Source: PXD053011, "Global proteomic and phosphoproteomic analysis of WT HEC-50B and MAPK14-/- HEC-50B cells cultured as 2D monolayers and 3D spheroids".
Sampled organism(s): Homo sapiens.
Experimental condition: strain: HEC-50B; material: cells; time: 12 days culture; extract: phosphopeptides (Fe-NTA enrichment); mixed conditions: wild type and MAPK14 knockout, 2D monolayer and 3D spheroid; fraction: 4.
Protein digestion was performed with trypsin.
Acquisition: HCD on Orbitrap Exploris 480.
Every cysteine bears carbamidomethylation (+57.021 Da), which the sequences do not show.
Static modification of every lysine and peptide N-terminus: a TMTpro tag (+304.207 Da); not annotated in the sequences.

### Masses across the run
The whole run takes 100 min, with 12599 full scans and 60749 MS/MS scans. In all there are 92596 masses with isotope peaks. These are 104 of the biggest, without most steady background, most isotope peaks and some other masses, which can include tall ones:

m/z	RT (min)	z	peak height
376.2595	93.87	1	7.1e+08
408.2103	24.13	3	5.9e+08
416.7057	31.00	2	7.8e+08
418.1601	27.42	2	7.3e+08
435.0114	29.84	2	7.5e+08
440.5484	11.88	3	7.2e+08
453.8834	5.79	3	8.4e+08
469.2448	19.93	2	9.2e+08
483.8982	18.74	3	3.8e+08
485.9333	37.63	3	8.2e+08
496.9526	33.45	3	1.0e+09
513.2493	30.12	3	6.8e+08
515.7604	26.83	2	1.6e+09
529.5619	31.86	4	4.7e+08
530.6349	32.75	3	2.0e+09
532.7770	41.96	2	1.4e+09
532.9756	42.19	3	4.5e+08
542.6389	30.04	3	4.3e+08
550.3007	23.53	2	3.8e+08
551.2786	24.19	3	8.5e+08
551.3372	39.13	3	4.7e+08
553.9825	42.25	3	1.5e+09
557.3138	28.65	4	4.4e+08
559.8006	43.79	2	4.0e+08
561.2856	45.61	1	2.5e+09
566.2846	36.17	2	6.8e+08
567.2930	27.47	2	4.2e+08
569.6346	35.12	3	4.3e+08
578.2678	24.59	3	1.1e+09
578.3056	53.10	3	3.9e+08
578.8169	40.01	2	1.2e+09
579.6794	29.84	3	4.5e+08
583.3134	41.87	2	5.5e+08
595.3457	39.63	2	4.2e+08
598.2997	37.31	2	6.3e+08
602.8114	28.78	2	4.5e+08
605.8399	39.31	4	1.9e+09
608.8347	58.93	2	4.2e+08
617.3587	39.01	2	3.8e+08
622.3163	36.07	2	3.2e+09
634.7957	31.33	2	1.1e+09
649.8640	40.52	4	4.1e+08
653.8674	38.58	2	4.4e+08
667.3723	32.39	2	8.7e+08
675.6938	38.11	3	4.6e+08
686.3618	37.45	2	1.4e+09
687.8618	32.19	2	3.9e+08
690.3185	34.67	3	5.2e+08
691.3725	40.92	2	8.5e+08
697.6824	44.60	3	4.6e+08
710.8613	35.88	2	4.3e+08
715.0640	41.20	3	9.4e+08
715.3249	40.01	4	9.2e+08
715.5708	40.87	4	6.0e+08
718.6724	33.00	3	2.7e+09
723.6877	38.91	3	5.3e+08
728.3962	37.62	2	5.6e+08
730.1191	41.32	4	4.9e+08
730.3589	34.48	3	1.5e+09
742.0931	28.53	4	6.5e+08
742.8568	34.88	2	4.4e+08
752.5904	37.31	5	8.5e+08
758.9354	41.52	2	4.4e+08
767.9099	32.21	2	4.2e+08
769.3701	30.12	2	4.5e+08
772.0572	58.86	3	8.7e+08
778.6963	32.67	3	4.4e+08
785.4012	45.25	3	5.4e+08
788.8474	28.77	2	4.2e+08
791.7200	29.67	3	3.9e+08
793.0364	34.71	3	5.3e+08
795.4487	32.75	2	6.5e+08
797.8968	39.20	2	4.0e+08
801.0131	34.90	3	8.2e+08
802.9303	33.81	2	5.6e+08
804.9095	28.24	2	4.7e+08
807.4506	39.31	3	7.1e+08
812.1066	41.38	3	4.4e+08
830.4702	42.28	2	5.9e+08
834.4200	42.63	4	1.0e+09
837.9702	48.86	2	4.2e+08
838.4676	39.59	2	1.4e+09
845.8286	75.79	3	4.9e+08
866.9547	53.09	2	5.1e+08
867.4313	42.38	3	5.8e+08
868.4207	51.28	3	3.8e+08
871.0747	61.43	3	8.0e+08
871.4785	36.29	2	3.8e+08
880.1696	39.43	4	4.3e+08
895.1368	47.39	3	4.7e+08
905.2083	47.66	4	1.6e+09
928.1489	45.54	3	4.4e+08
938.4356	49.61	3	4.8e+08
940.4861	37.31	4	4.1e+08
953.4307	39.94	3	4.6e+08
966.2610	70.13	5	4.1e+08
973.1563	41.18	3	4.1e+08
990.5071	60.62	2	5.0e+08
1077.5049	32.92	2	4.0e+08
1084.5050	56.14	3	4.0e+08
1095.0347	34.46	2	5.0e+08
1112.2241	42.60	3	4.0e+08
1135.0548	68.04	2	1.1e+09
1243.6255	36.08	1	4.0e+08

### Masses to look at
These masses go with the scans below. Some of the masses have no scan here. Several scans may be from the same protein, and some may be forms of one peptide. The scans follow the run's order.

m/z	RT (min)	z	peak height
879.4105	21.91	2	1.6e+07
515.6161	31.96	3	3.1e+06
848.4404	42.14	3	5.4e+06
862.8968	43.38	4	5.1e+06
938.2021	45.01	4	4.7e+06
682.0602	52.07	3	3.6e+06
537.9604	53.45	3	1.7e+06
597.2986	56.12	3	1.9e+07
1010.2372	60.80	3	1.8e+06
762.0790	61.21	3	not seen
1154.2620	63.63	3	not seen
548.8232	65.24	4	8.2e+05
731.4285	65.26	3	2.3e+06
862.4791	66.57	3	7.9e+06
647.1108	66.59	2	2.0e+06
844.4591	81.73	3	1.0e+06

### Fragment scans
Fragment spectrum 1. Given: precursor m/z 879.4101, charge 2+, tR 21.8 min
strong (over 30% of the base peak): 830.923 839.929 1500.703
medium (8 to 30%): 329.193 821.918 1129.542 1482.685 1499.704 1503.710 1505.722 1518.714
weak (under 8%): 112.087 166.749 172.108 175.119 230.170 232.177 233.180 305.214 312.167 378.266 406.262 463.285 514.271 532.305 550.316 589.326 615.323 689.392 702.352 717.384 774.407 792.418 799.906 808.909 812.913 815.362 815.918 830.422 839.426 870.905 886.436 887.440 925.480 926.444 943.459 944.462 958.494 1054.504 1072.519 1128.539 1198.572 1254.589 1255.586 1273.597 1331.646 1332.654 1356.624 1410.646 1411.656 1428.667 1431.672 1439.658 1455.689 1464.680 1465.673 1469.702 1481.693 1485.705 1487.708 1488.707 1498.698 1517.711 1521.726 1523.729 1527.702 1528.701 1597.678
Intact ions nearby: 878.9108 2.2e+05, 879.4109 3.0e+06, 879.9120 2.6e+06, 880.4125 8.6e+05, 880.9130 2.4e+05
Likeliest peptide: TGS[+79.9663]GQGPSSTGQPGR
Confidence: 0.99
Alternative assignments: none in contention
Protein: Protein AHNAK2 (AHNAK2, Q8IVF2)
Ions assigned: 112.09 [Imm-R-NH3], 175.12 [y1], 305.21 [cleaved tag], 312.17 [y3-NH3], 329.19 [y3], 378.27 [a1], 406.26 [b1], 463.29 [b2], 514.27 [y5], 532.31 [b3-H3PO4], 589.33 [b4-H3PO4], 615.32 [y6], 702.35 [y7], 717.38 [b5-H3PO4], 774.41 [b6-H3PO4], 815.36 [b5], 830.42 [prec-H3PO4^2], 870.91 [prec-NH3^2], 886.44 [y9], 943.46 [y10], 958.49 [b8-H3PO4], 1128.54 [y12], 1254.59 [y14-H3PO4], 1331.65 [b12-H3PO4]

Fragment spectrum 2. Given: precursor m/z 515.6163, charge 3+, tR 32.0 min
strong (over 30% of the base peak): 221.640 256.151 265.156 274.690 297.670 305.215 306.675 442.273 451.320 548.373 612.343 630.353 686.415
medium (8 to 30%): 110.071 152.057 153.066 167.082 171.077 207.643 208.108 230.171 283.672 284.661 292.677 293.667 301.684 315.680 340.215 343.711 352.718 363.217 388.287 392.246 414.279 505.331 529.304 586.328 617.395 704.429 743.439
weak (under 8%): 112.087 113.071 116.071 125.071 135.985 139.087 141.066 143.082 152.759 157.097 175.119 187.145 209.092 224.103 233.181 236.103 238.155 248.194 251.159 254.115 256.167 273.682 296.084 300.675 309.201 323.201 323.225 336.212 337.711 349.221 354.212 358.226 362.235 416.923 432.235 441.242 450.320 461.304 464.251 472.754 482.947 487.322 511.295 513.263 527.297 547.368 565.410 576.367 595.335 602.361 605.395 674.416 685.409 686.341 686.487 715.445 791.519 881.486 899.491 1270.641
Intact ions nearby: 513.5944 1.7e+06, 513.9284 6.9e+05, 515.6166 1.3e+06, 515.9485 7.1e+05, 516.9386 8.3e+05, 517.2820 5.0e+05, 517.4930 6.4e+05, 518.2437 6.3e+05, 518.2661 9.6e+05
Likeliest peptide: HSTLSS[+79.9663]PK
Confidence: 0.98
Alternative assignments: none in contention
Protein: Pleckstrin homology domain-containing family A member 5 (PLEKHA5, Q9HAU0)
Ions assigned: 110.07 [Imm-H], 221.64 [b1^2], 256.15 [b2-H2O^2], 265.16 [b2^2], 274.69 [y2^2], 305.22 [cleaved tag], 306.68 [b3-H2O^2], 309.20 [y3-H3PO4^2], 315.68 [b3^2], 352.72 [y4-H3PO4^2], 363.22 [b4-H2O^2], 414.28 [a1], 442.27 [b1], 451.32 [y1], 511.30 [b2-H2O], 529.30 [b2], 548.37 [y2], 602.36 [a3], 612.34 [b3-H2O], 617.40 [y3-H3PO4], 630.35 [b3], 704.43 [y4-H3PO4], 715.45 [a4], 743.44 [b4], 899.49 [b6-H3PO4]

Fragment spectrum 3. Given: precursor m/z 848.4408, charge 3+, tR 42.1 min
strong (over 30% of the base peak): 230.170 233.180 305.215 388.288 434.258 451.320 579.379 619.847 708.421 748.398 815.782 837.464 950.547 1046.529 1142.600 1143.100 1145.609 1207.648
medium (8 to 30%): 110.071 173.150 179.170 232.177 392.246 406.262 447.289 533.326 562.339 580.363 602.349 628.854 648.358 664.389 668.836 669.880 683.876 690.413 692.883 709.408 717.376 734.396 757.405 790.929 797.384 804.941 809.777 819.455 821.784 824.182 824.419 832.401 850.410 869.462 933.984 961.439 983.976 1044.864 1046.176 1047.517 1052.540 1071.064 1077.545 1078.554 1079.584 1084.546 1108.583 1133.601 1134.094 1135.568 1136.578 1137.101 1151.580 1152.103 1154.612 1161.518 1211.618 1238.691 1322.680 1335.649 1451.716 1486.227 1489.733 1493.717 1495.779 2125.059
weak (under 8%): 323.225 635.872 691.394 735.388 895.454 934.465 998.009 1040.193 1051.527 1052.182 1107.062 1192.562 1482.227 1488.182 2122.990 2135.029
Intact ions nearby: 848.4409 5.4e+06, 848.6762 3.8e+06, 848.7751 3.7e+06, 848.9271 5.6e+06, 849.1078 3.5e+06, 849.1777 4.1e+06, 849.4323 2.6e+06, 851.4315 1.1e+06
Likeliest peptide: SKS[+79.9663]TEDGAELEEQK
Confidence: 0.85
Alternative assignments: S[+79.9663]KSTEDGAELEEQK 0.10
Protein: Protein AHNAK2 (AHNAK2, Q8IVF2)
Ions assigned, assuming the first: 305.22 [cleaved tag], 392.25 [b1], 447.29 [b3-H3PO4^2], 451.32 [y1], 562.34 [b5-H3PO4^2], 579.38 [y2], 619.85 [b6-H3PO4^2], 648.36 [b7-H3PO4^2], 668.84 [b6^2], 683.88 [b8-H3PO4^2], 690.41 [y3-H2O], 691.39 [y3-NH3], 708.42 [y3], 748.40 [b9-H3PO4^2], 797.38 [b9^2], 804.94 [b10-H3PO4^2], 815.78 [prec-H3PO4^3], 819.46 [y4-H2O], 837.46 [y4], 869.46 [b11-H3PO4^2], 933.98 [b12-H3PO4^2], 950.55 [y5], 998.01 [b13-H3PO4^2], 1079.58 [y6], 1133.60 [y7-NH3], 1207.65 [y8], 1238.69 [b6-H3PO4], 1322.68 [y9], 1451.72 [y10], 1495.78 [b9-H3PO4], 2135.03 [y13-NH3]

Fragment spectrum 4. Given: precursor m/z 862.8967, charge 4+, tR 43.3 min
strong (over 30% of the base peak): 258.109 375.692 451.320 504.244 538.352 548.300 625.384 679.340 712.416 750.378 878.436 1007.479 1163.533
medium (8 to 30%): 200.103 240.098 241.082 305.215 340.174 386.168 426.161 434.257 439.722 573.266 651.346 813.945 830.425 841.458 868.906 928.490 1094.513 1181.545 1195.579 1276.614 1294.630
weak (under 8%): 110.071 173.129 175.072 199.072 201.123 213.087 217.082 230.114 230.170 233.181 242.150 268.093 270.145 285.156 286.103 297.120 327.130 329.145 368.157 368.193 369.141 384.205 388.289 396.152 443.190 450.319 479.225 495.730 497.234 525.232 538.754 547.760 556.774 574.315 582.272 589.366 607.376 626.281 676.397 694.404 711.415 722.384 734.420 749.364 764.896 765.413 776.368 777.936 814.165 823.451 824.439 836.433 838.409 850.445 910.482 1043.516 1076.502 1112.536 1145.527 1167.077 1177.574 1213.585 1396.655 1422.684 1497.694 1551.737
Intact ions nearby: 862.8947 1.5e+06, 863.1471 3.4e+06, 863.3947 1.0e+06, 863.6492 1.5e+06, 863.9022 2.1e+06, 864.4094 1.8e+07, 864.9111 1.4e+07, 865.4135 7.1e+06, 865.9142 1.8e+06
Likeliest peptide: ENMAQESSIQEQGVTSNTS[+79.9663]DSESSSK
Confidence: 0.95
Alternative assignments: none in contention
Protein: Isoform 2 of Disks large homolog 3 (DLG3, Q92796-2) (or a close relative)
Ions assigned: 173.13 [internal-SI-CO], 175.07 [internal-SS], 199.07 [internal-ES-H2O], 200.10 [internal-AQ], 201.12 [internal-SI], 217.08 [internal-ES], 230.11 [internal-QE-CO], 240.10 [internal-QE-H2O], 242.15 [internal-IQ], 258.11 [internal-QE], 285.16 [internal-QGV], 305.22 [cleaved tag], 329.15 [internal-AQE], 368.16 [internal-QEQ-H2O], 386.17 [internal-QEQ], 434.26 [b1], 443.19 [internal-QEQG], 451.32 [y1], 538.35 [y2], 548.30 [b2], 556.77 [y8-H3PO4^2], 607.38 [y3-H2O], 625.38 [y3], 651.35 [a3], 679.34 [b3], 694.40 [y4-H2O], 712.42 [y4], 722.38 [a4], 750.38 [b4], 823.45 [y5-H2O], 824.44 [y5-NH3], 841.46 [y5], 850.45 [a5], 878.44 [b5], 910.48 [y6-H2O], 928.49 [y6], 1007.48 [b6], 1043.52 [y7], 1076.50 [b7-H2O], 1094.51 [b7], 1112.54 [y8-H3PO4], 1163.53 [b8-H2O], 1181.55 [b8], 1213.59 [y9-H3PO4], 1276.61 [b9-H2O], 1294.63 [b9], 1422.68 [b10], 1551.74 [b11]

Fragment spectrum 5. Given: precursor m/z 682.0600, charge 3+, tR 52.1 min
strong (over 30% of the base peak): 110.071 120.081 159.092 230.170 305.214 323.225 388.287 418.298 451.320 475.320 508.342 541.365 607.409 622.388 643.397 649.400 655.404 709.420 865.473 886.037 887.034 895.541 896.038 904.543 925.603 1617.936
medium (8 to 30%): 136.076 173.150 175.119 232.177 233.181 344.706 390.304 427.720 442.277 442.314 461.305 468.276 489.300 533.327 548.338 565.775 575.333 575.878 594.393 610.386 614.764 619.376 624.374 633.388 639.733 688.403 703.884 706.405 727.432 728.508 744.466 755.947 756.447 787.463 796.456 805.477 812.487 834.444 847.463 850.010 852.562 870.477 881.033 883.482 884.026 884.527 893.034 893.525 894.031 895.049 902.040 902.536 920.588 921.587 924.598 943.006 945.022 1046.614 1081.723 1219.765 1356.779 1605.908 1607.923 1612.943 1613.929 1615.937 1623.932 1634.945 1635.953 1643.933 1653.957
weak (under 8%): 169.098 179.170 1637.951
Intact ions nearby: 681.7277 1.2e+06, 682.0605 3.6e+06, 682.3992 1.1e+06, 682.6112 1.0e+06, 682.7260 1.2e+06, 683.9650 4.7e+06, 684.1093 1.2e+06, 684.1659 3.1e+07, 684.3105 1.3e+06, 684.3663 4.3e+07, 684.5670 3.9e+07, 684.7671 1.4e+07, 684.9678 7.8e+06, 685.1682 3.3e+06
Likeliest peptide: LGFSSS[+79.9663]PTKK
Confidence: 0.99
Alternative assignments: none in contention
Protein: Protein AHNAK2 (AHNAK2, Q8IVF2)
Ions assigned: 120.08 [Imm-F], 305.21 [cleaved tag], 390.30 [a1], 418.30 [b1], 442.31 [y2^2], 451.32 [y1], 475.32 [b2], 541.37 [y4^2], 575.88 [y5-H3PO4^2], 594.39 [a3], 622.39 [b3], 649.40 [prec-H3PO4^3], 709.42 [b4], 796.46 [b5], 865.47 [b6-H3PO4], 1081.72 [y4]

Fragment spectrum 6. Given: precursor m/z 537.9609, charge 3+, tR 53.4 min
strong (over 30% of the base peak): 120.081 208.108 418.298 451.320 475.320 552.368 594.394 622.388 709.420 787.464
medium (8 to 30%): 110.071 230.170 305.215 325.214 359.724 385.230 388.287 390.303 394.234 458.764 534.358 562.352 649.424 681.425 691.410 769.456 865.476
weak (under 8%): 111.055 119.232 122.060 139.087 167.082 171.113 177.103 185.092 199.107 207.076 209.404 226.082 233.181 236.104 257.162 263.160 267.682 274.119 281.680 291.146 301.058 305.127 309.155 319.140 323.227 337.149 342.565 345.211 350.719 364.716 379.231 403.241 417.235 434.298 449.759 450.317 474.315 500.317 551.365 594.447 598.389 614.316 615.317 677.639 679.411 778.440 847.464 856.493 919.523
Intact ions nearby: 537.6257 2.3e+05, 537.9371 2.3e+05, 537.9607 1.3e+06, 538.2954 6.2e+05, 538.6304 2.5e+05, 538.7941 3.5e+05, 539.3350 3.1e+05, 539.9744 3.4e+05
Compared with scan 5, this peptide measures about 432.30 Da lighter. Shared peaks include that scan's b1, b2, b3, b4 and y1. Shifted by that mass, divided by the ion's charge: that scan's y4 to 649.42 (y3 here), y4^2 to 325.21 (y3^2 here).
Likeliest peptide: LGFSSS[+79.9663]PTK
Confidence: 0.98
Alternative assignments: none in contention
Protein: Protein AHNAK2 (AHNAK2, Q8IVF2)
Ions assigned: 120.08 [Imm-F], 171.11 [internal-PT-CO], 199.11 [internal-PT], 267.68 [y2-H2O^2], 305.22 [cleaved tag], 325.21 [y3^2], 359.72 [y4-H3PO4^2], 390.30 [a1], 403.24 [y5-H3PO4^2], 418.30 [b1], 434.30 [y1-NH3], 451.32 [y1], 475.32 [b2], 534.36 [y2-H2O], 552.37 [y2], 594.39 [a3], 622.39 [b3], 649.42 [y3], 681.43 [a4], 691.41 [b4-H2O], 709.42 [b4], 778.44 [b5-H2O], 865.48 [b6-H3PO4]

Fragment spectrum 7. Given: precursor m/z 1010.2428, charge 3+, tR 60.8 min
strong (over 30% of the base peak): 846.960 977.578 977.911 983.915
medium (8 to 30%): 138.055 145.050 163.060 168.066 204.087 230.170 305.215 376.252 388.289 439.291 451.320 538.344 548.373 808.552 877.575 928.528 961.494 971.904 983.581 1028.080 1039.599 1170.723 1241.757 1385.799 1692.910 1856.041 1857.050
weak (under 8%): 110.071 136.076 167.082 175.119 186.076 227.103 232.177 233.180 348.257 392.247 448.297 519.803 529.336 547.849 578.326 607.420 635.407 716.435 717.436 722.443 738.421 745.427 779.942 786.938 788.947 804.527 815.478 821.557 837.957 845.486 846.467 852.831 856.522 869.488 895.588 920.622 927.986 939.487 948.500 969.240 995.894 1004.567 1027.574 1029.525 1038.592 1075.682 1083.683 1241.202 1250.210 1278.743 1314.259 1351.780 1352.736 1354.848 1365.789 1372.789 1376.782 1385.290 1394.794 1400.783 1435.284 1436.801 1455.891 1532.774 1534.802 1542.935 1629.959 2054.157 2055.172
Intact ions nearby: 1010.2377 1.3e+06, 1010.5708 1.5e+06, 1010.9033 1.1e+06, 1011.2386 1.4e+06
Likeliest peptide: AKS[+79.9663]PTPESSTIASYVTLRK
Confidence: 0.75
Alternative assignments: AKSPT[+79.9663]PESSTIASYVTLRK 0.15
Protein: Pleckstrin homology domain-containing family A member 5 (PLEKHA5, Q9HAU0)
Ions assigned, assuming the first: 136.08 [Imm-Y], 305.22 [cleaved tag], 348.26 [a1], 376.25 [b1], 439.29 [b3-H3PO4^2], 451.32 [y1], 538.34 [b5-H3PO4^2], 578.33 [b5-H2O^2], 607.42 [y2], 738.42 [b9-H3PO4^2], 788.95 [b10-H3PO4^2], 804.53 [y4-NH3], 808.55 [b2], 815.48 [y12^2], 821.56 [y4], 845.49 [b11-H3PO4^2], 877.58 [b3-H3PO4], 920.62 [y5], 928.53 [y14^2], 977.58 [prec-H3PO4^3], 977.91 [prec-H3PO4^3+i], 1004.57 [prec-NH3^3], 1027.57 [y16^2], 1028.08 [y16^2+i], 1075.68 [b5-H3PO4], 1083.68 [y6], 1170.72 [y7], 1241.76 [y8], 1354.85 [y9], 1455.89 [y10], 1542.94 [y11], 1629.96 [y12], 1856.04 [y14], 1857.05 [y14+i], 2054.16 [y16], 2055.17 [y16+i]

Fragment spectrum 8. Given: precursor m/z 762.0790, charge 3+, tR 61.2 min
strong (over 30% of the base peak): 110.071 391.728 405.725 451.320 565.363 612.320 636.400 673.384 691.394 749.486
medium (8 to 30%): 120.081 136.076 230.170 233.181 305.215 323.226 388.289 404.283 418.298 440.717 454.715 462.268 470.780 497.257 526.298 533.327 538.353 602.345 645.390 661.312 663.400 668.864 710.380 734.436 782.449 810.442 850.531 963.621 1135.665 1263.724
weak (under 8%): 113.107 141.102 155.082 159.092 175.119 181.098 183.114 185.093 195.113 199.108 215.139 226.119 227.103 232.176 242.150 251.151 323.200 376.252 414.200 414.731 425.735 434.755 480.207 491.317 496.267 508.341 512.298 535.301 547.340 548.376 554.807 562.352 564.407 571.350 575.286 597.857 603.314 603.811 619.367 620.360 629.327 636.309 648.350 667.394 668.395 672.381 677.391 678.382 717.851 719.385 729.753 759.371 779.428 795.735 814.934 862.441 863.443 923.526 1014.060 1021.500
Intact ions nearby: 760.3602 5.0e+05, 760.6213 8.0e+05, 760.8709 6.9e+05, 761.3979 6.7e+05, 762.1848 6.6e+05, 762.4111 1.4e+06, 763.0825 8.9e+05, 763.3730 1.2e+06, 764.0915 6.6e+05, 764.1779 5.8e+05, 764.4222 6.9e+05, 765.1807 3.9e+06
Likeliest peptide: LDS[+79.9663]AHLQGDLTLANK
Confidence: 0.99
Alternative assignments: none in contention
Protein: Protein AHNAK2 (AHNAK2, Q8IVF2)
Ions assigned: 110.07 [Imm-H], 215.14 [internal-LT], 242.15 [internal-LQ], 251.15 [internal-HL], 305.22 [cleaved tag], 405.73 [b5-H3PO4^2], 414.20 [internal-LQGD], 418.30 [b1], 451.32 [y1], 454.72 [b5^2], 462.27 [b6-H3PO4^2], 526.30 [b7-H3PO4^2], 533.33 [b2], 554.81 [b8-H3PO4^2], 565.36 [y2], 575.29 [b7^2], 602.35 [b3-H3PO4], 612.32 [b9-H3PO4^2], 619.37 [y3-NH3], 636.40 [y3], 661.31 [b9^2], 668.86 [b10-H3PO4^2], 673.38 [b4-H3PO4], 717.85 [b10^2], 719.39 [b11-H3PO4^2], 749.49 [y4], 759.37 [b11-H2O^2], 810.44 [b5-H3PO4], 850.53 [y5], 923.53 [b6-H3PO4], 963.62 [y6], 1021.50 [b6], 1135.67 [y8], 1263.72 [y9]

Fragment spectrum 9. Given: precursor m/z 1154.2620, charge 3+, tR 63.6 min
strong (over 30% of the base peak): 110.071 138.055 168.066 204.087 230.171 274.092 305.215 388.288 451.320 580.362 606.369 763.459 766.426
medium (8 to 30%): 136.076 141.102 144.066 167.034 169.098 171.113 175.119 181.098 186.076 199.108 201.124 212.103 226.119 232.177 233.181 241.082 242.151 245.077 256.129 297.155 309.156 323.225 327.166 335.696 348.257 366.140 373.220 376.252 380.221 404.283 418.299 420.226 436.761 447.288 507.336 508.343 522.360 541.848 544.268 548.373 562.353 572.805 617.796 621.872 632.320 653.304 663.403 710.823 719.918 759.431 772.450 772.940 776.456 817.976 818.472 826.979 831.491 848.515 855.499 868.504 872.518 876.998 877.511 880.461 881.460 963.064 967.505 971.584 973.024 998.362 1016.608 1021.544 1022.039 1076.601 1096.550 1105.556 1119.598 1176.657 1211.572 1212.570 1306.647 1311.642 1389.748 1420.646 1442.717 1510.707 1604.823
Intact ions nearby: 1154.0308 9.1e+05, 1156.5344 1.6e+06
Likeliest peptide: LYKS[+79.9663]EPELTTVAEVDESNGEEK with an M+1 precursor
Confidence: 0.98
Alternative assignments: none in contention
Protein: Pleckstrin homology domain-containing family A member 5 (PLEKHA5, Q9HAU0)
Ions assigned: 136.08 [Imm-Y], 305.22 [cleaved tag], 418.30 [b1], 451.32 [y1], 507.34 [b3^2], 541.85 [b4-H3PO4^2], 562.35 [y2-H2O], 580.36 [y2], 606.37 [b5-H3PO4^2], 766.43 [y4], 877.00 [b10-H3PO4^2], 967.51 [y6], 1096.55 [y7], 1211.57 [y8], 1212.57 [y8+i]

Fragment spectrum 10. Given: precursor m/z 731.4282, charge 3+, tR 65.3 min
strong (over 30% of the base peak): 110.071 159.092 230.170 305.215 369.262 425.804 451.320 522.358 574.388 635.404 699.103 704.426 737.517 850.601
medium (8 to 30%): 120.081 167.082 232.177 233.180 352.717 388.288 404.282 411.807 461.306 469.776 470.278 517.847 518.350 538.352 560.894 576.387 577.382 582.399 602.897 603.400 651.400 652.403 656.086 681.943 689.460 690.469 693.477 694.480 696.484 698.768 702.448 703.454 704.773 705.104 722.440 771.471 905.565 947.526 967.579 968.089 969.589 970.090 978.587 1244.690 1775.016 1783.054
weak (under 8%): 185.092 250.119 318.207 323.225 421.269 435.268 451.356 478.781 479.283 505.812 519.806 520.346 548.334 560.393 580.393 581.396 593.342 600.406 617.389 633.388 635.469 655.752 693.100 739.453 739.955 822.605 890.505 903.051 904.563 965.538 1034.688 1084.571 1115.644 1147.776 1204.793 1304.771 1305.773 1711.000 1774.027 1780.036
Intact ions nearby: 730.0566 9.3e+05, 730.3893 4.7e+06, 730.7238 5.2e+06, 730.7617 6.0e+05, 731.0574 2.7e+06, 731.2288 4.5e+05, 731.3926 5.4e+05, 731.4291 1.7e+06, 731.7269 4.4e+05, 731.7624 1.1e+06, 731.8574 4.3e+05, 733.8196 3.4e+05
Likeliest peptide: KIPSLGWS[+79.9663]PSK
Confidence: 0.99
Alternative assignments: none in contention
Protein: Protein AHNAK2 (AHNAK2, Q8IVF2)
Ions assigned: 159.09 [Imm-W], 167.08 [internal-PS-H2O], 185.09 [internal-PS], 305.22 [cleaved tag], 318.21 [y3^2], 352.72 [y4-H3PO4^2], 369.26 [b1^2], 425.80 [b2^2], 451.32 [y1], 517.85 [b4^2], 518.35 [b4^2+i], 520.35 [y2-H2O], 538.35 [y2], 574.39 [b5^2], 602.90 [b6^2], 603.40 [b6^2+i], 617.39 [y3-H2O], 635.40 [y3], 698.77 [prec-H3PO4^3], 699.10 [prec-H3PO4^3+i], 704.43 [y4-H3PO4], 737.52 [b1], 822.61 [a2], 850.60 [b2], 890.51 [y5-H3PO4], 947.53 [y6-H3PO4], 1034.69 [b4], 1147.78 [b5], 1204.79 [b6], 1244.69 [y9-H3PO4]

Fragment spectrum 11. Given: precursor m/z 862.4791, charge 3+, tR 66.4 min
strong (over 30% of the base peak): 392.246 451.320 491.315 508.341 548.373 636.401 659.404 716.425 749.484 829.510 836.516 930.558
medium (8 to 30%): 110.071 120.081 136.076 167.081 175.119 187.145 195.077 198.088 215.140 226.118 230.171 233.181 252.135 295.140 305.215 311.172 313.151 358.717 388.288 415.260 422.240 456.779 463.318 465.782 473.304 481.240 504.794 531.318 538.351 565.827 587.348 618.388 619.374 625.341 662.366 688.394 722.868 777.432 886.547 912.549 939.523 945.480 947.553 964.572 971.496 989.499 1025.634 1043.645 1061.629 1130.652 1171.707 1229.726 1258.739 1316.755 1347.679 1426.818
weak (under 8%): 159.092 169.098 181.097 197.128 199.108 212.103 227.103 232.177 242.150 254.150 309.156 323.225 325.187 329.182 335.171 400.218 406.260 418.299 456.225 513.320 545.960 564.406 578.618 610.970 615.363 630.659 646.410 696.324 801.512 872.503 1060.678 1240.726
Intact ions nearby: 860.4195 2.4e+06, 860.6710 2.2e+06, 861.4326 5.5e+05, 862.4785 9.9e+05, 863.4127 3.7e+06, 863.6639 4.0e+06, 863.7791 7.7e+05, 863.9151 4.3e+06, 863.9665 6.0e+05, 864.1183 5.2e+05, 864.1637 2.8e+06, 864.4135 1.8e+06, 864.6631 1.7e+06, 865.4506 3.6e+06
Likeliest peptide: SVPAGLTLQSVS[+79.9663]PQSLQGK
Confidence: 0.99
Alternative assignments: none in contention
Protein: Pleckstrin homology domain-containing family A member 5 (PLEKHA5, Q9HAU0)
Ions assigned: 169.10 [internal-PA], 187.15 [internal-LT-CO], 197.13 [internal-VP], 215.14 [internal-LT], 226.12 [internal-PQ], 242.15 [internal-LQ], 295.14 [internal-PQS-H2O], 305.22 [cleaved tag], 311.17 [internal-LQS-H2O], 313.15 [internal-PQS], 325.19 [internal-VPAG], 329.18 [internal-LQS], 392.25 [b1], 451.32 [y1], 463.32 [a2], 473.30 [b2-H2O], 491.32 [b2], 508.34 [y2], 531.32 [y7^2], 565.83 [y8-H3PO4^2], 615.36 [y9-H3PO4^2], 618.39 [y3-H2O], 619.37 [y3-NH3], 636.40 [y3], 659.40 [b4], 716.43 [b5], 749.48 [y4], 801.51 [a6], 829.51 [b6], 836.52 [y5], 912.55 [b7-H2O], 930.56 [b7], 947.55 [y6-NH3], 964.57 [y6], 1025.63 [b8-H2O], 1043.65 [b8], 1061.63 [y7], 1130.65 [y8-H3PO4], 1171.71 [b9], 1229.73 [y9-H3PO4], 1240.73 [b10-H2O], 1258.74 [b10], 1316.76 [y10-H3PO4], 1426.82 [b12-H3PO4]

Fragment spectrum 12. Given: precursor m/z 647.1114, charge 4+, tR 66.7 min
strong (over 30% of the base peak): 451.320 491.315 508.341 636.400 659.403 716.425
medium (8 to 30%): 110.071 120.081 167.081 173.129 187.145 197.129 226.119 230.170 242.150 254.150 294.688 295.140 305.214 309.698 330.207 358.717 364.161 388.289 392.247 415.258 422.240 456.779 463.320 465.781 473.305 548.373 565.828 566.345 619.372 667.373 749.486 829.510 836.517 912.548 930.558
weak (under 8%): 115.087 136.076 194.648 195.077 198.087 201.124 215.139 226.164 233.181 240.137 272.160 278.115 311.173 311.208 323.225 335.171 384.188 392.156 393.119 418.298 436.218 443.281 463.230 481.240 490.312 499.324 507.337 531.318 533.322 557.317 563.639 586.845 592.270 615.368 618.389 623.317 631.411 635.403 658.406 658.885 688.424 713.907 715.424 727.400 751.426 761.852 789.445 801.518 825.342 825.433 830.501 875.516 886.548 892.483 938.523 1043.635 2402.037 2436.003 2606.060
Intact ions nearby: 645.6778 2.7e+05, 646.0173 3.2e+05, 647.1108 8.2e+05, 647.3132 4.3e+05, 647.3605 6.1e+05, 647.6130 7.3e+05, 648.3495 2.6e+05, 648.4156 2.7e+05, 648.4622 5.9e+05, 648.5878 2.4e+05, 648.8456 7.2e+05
The same neutral mass as scan 11, at another charge and at about the same time. Recurring here: that scan's b7, b8, y1, y2, y3, y4, y5 and y7^2.
Likeliest peptide: SVPAGLTLQSVS[+79.9663]PQSLQGK
Confidence: 0.98
Alternative assignments: none in contention
Protein: Pleckstrin homology domain-containing family A member 5 (PLEKHA5, Q9HAU0)
Ions assigned: 173.13 [internal-SL-CO], 187.15 [internal-LT-CO], 197.13 [internal-VP], 201.12 [internal-SL], 215.14 [internal-LT], 226.12 [internal-PQ], 226.16 [y1^2], 242.15 [internal-LQ], 254.15 [internal-GLT-H2O], 272.16 [internal-GLT], 305.21 [cleaved tag], 392.25 [b1], 393.12 [internal-S[+79.9663]PQ], 451.32 [y1], 463.32 [a2], 473.31 [b2-H2O], 491.32 [b2], 508.34 [y2], 531.32 [y7^2], 565.83 [y8-H3PO4^2], 615.37 [y9-H3PO4^2], 618.39 [y3-H2O], 619.37 [y3-NH3], 631.41 [a4], 636.40 [y3], 659.40 [b4], 716.43 [b5], 749.49 [y4], 801.52 [a6], 829.51 [b6], 836.52 [y5], 912.55 [b7-H2O], 930.56 [b7], 1043.64 [b8]

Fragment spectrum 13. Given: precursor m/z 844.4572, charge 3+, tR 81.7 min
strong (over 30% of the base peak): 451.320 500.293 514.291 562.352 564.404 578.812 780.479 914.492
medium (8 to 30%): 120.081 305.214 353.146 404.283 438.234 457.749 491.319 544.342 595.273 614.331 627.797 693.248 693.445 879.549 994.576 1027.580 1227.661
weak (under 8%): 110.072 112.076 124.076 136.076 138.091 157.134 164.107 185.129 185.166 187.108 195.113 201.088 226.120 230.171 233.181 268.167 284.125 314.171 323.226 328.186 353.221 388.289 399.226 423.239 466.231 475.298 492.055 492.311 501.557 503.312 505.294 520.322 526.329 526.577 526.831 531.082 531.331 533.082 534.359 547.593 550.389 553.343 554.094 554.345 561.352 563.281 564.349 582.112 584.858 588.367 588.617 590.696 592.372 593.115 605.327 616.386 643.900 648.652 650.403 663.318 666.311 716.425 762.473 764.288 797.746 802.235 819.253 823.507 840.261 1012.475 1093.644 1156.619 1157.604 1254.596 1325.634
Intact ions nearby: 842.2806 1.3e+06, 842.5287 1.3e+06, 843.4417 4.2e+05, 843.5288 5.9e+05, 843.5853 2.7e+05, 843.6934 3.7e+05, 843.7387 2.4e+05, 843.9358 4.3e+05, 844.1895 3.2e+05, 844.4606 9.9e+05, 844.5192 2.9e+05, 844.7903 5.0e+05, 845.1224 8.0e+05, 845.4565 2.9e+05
Likeliest peptide: VSAPGES[+79.9663]IEALVDVSELK
Confidence: 0.99
Alternative assignments: none in contention
Protein: Protein AHNAK2 (AHNAK2, Q8IVF2)
Ions assigned: 157.13 [internal-AL-CO], 185.13 [internal-AL], 187.11 [internal-VS], 201.09 [internal-EA], 226.12 [internal-APG], 284.13 [internal-PGE], 305.21 [cleaved tag], 314.17 [internal-IEA], 328.19 [internal-LVD], 399.23 [internal-ALVD], 404.28 [b1], 451.32 [y1], 491.32 [b2], 534.36 [a3], 544.34 [b3-H2O], 562.35 [b3], 564.40 [y2], 693.25 [internal-PGES[+79.9663]IE], 693.45 [y3], 716.43 [b5], 762.47 [y4-H2O], 780.48 [y4], 879.55 [y5], 914.49 [b7-H3PO4], 994.58 [y6], 1012.48 [b7], 1027.58 [b8-H3PO4], 1093.64 [y7], 1156.62 [b9-H3PO4], 1227.66 [b10-H3PO4], 1254.60 [b9], 1325.63 [b10]

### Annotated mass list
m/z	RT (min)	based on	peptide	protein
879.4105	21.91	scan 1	TGS[+79.9663]GQGPSSTGQPGR	AHNAK2
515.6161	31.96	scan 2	HSTLSS[+79.9663]PK	PLEKHA5
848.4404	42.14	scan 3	SKS[+79.9663]TEDGAELEEQK (site uncertain)	AHNAK2
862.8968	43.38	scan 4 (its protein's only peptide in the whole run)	ENMAQESSIQEQGVTSNTS[+79.9663]DSESSSK	DLG3 (or a close relative) (rests on one peptide)
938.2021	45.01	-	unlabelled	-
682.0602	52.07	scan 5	LGFSSS[+79.9663]PTKK	AHNAK2
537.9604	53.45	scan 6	LGFSSS[+79.9663]PTK	AHNAK2
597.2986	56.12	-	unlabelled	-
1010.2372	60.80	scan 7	AKS[+79.9663]PTPESSTIASYVTLRK (site uncertain)	PLEKHA5
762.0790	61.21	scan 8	LDS[+79.9663]AHLQGDLTLANK	AHNAK2
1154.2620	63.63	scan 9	LYKS[+79.9663]EPELTTVAEVDESNGEEK with an M+1 precursor	PLEKHA5
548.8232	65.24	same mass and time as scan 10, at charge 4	KIPSLGWS[+79.9663]PSK	AHNAK2
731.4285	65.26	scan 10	KIPSLGWS[+79.9663]PSK	AHNAK2
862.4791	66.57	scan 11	SVPAGLTLQSVS[+79.9663]PQSLQGK	PLEKHA5
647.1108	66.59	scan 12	SVPAGLTLQSVS[+79.9663]PQSLQGK	PLEKHA5
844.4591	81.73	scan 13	VSAPGES[+79.9663]IEALVDVSELK	AHNAK2

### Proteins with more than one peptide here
- Scans 1, 3, 5, 6, 8, 10 and 13: 7 peptides of Protein AHNAK2 (AHNAK2, Q8IVF2). These scans cover residues 330-344, 586-596, 2130-2144, 2660-2677 and 5702-5725 of its 5795 residues.
- Scans 2, 7, 9, 11 and 12: 4 peptides of Pleckstrin homology domain-containing family A member 5 (PLEKHA5, Q9HAU0). These scans cover residues 521-528, 596-614, 806-827 and 853-871 of its 1116 residues.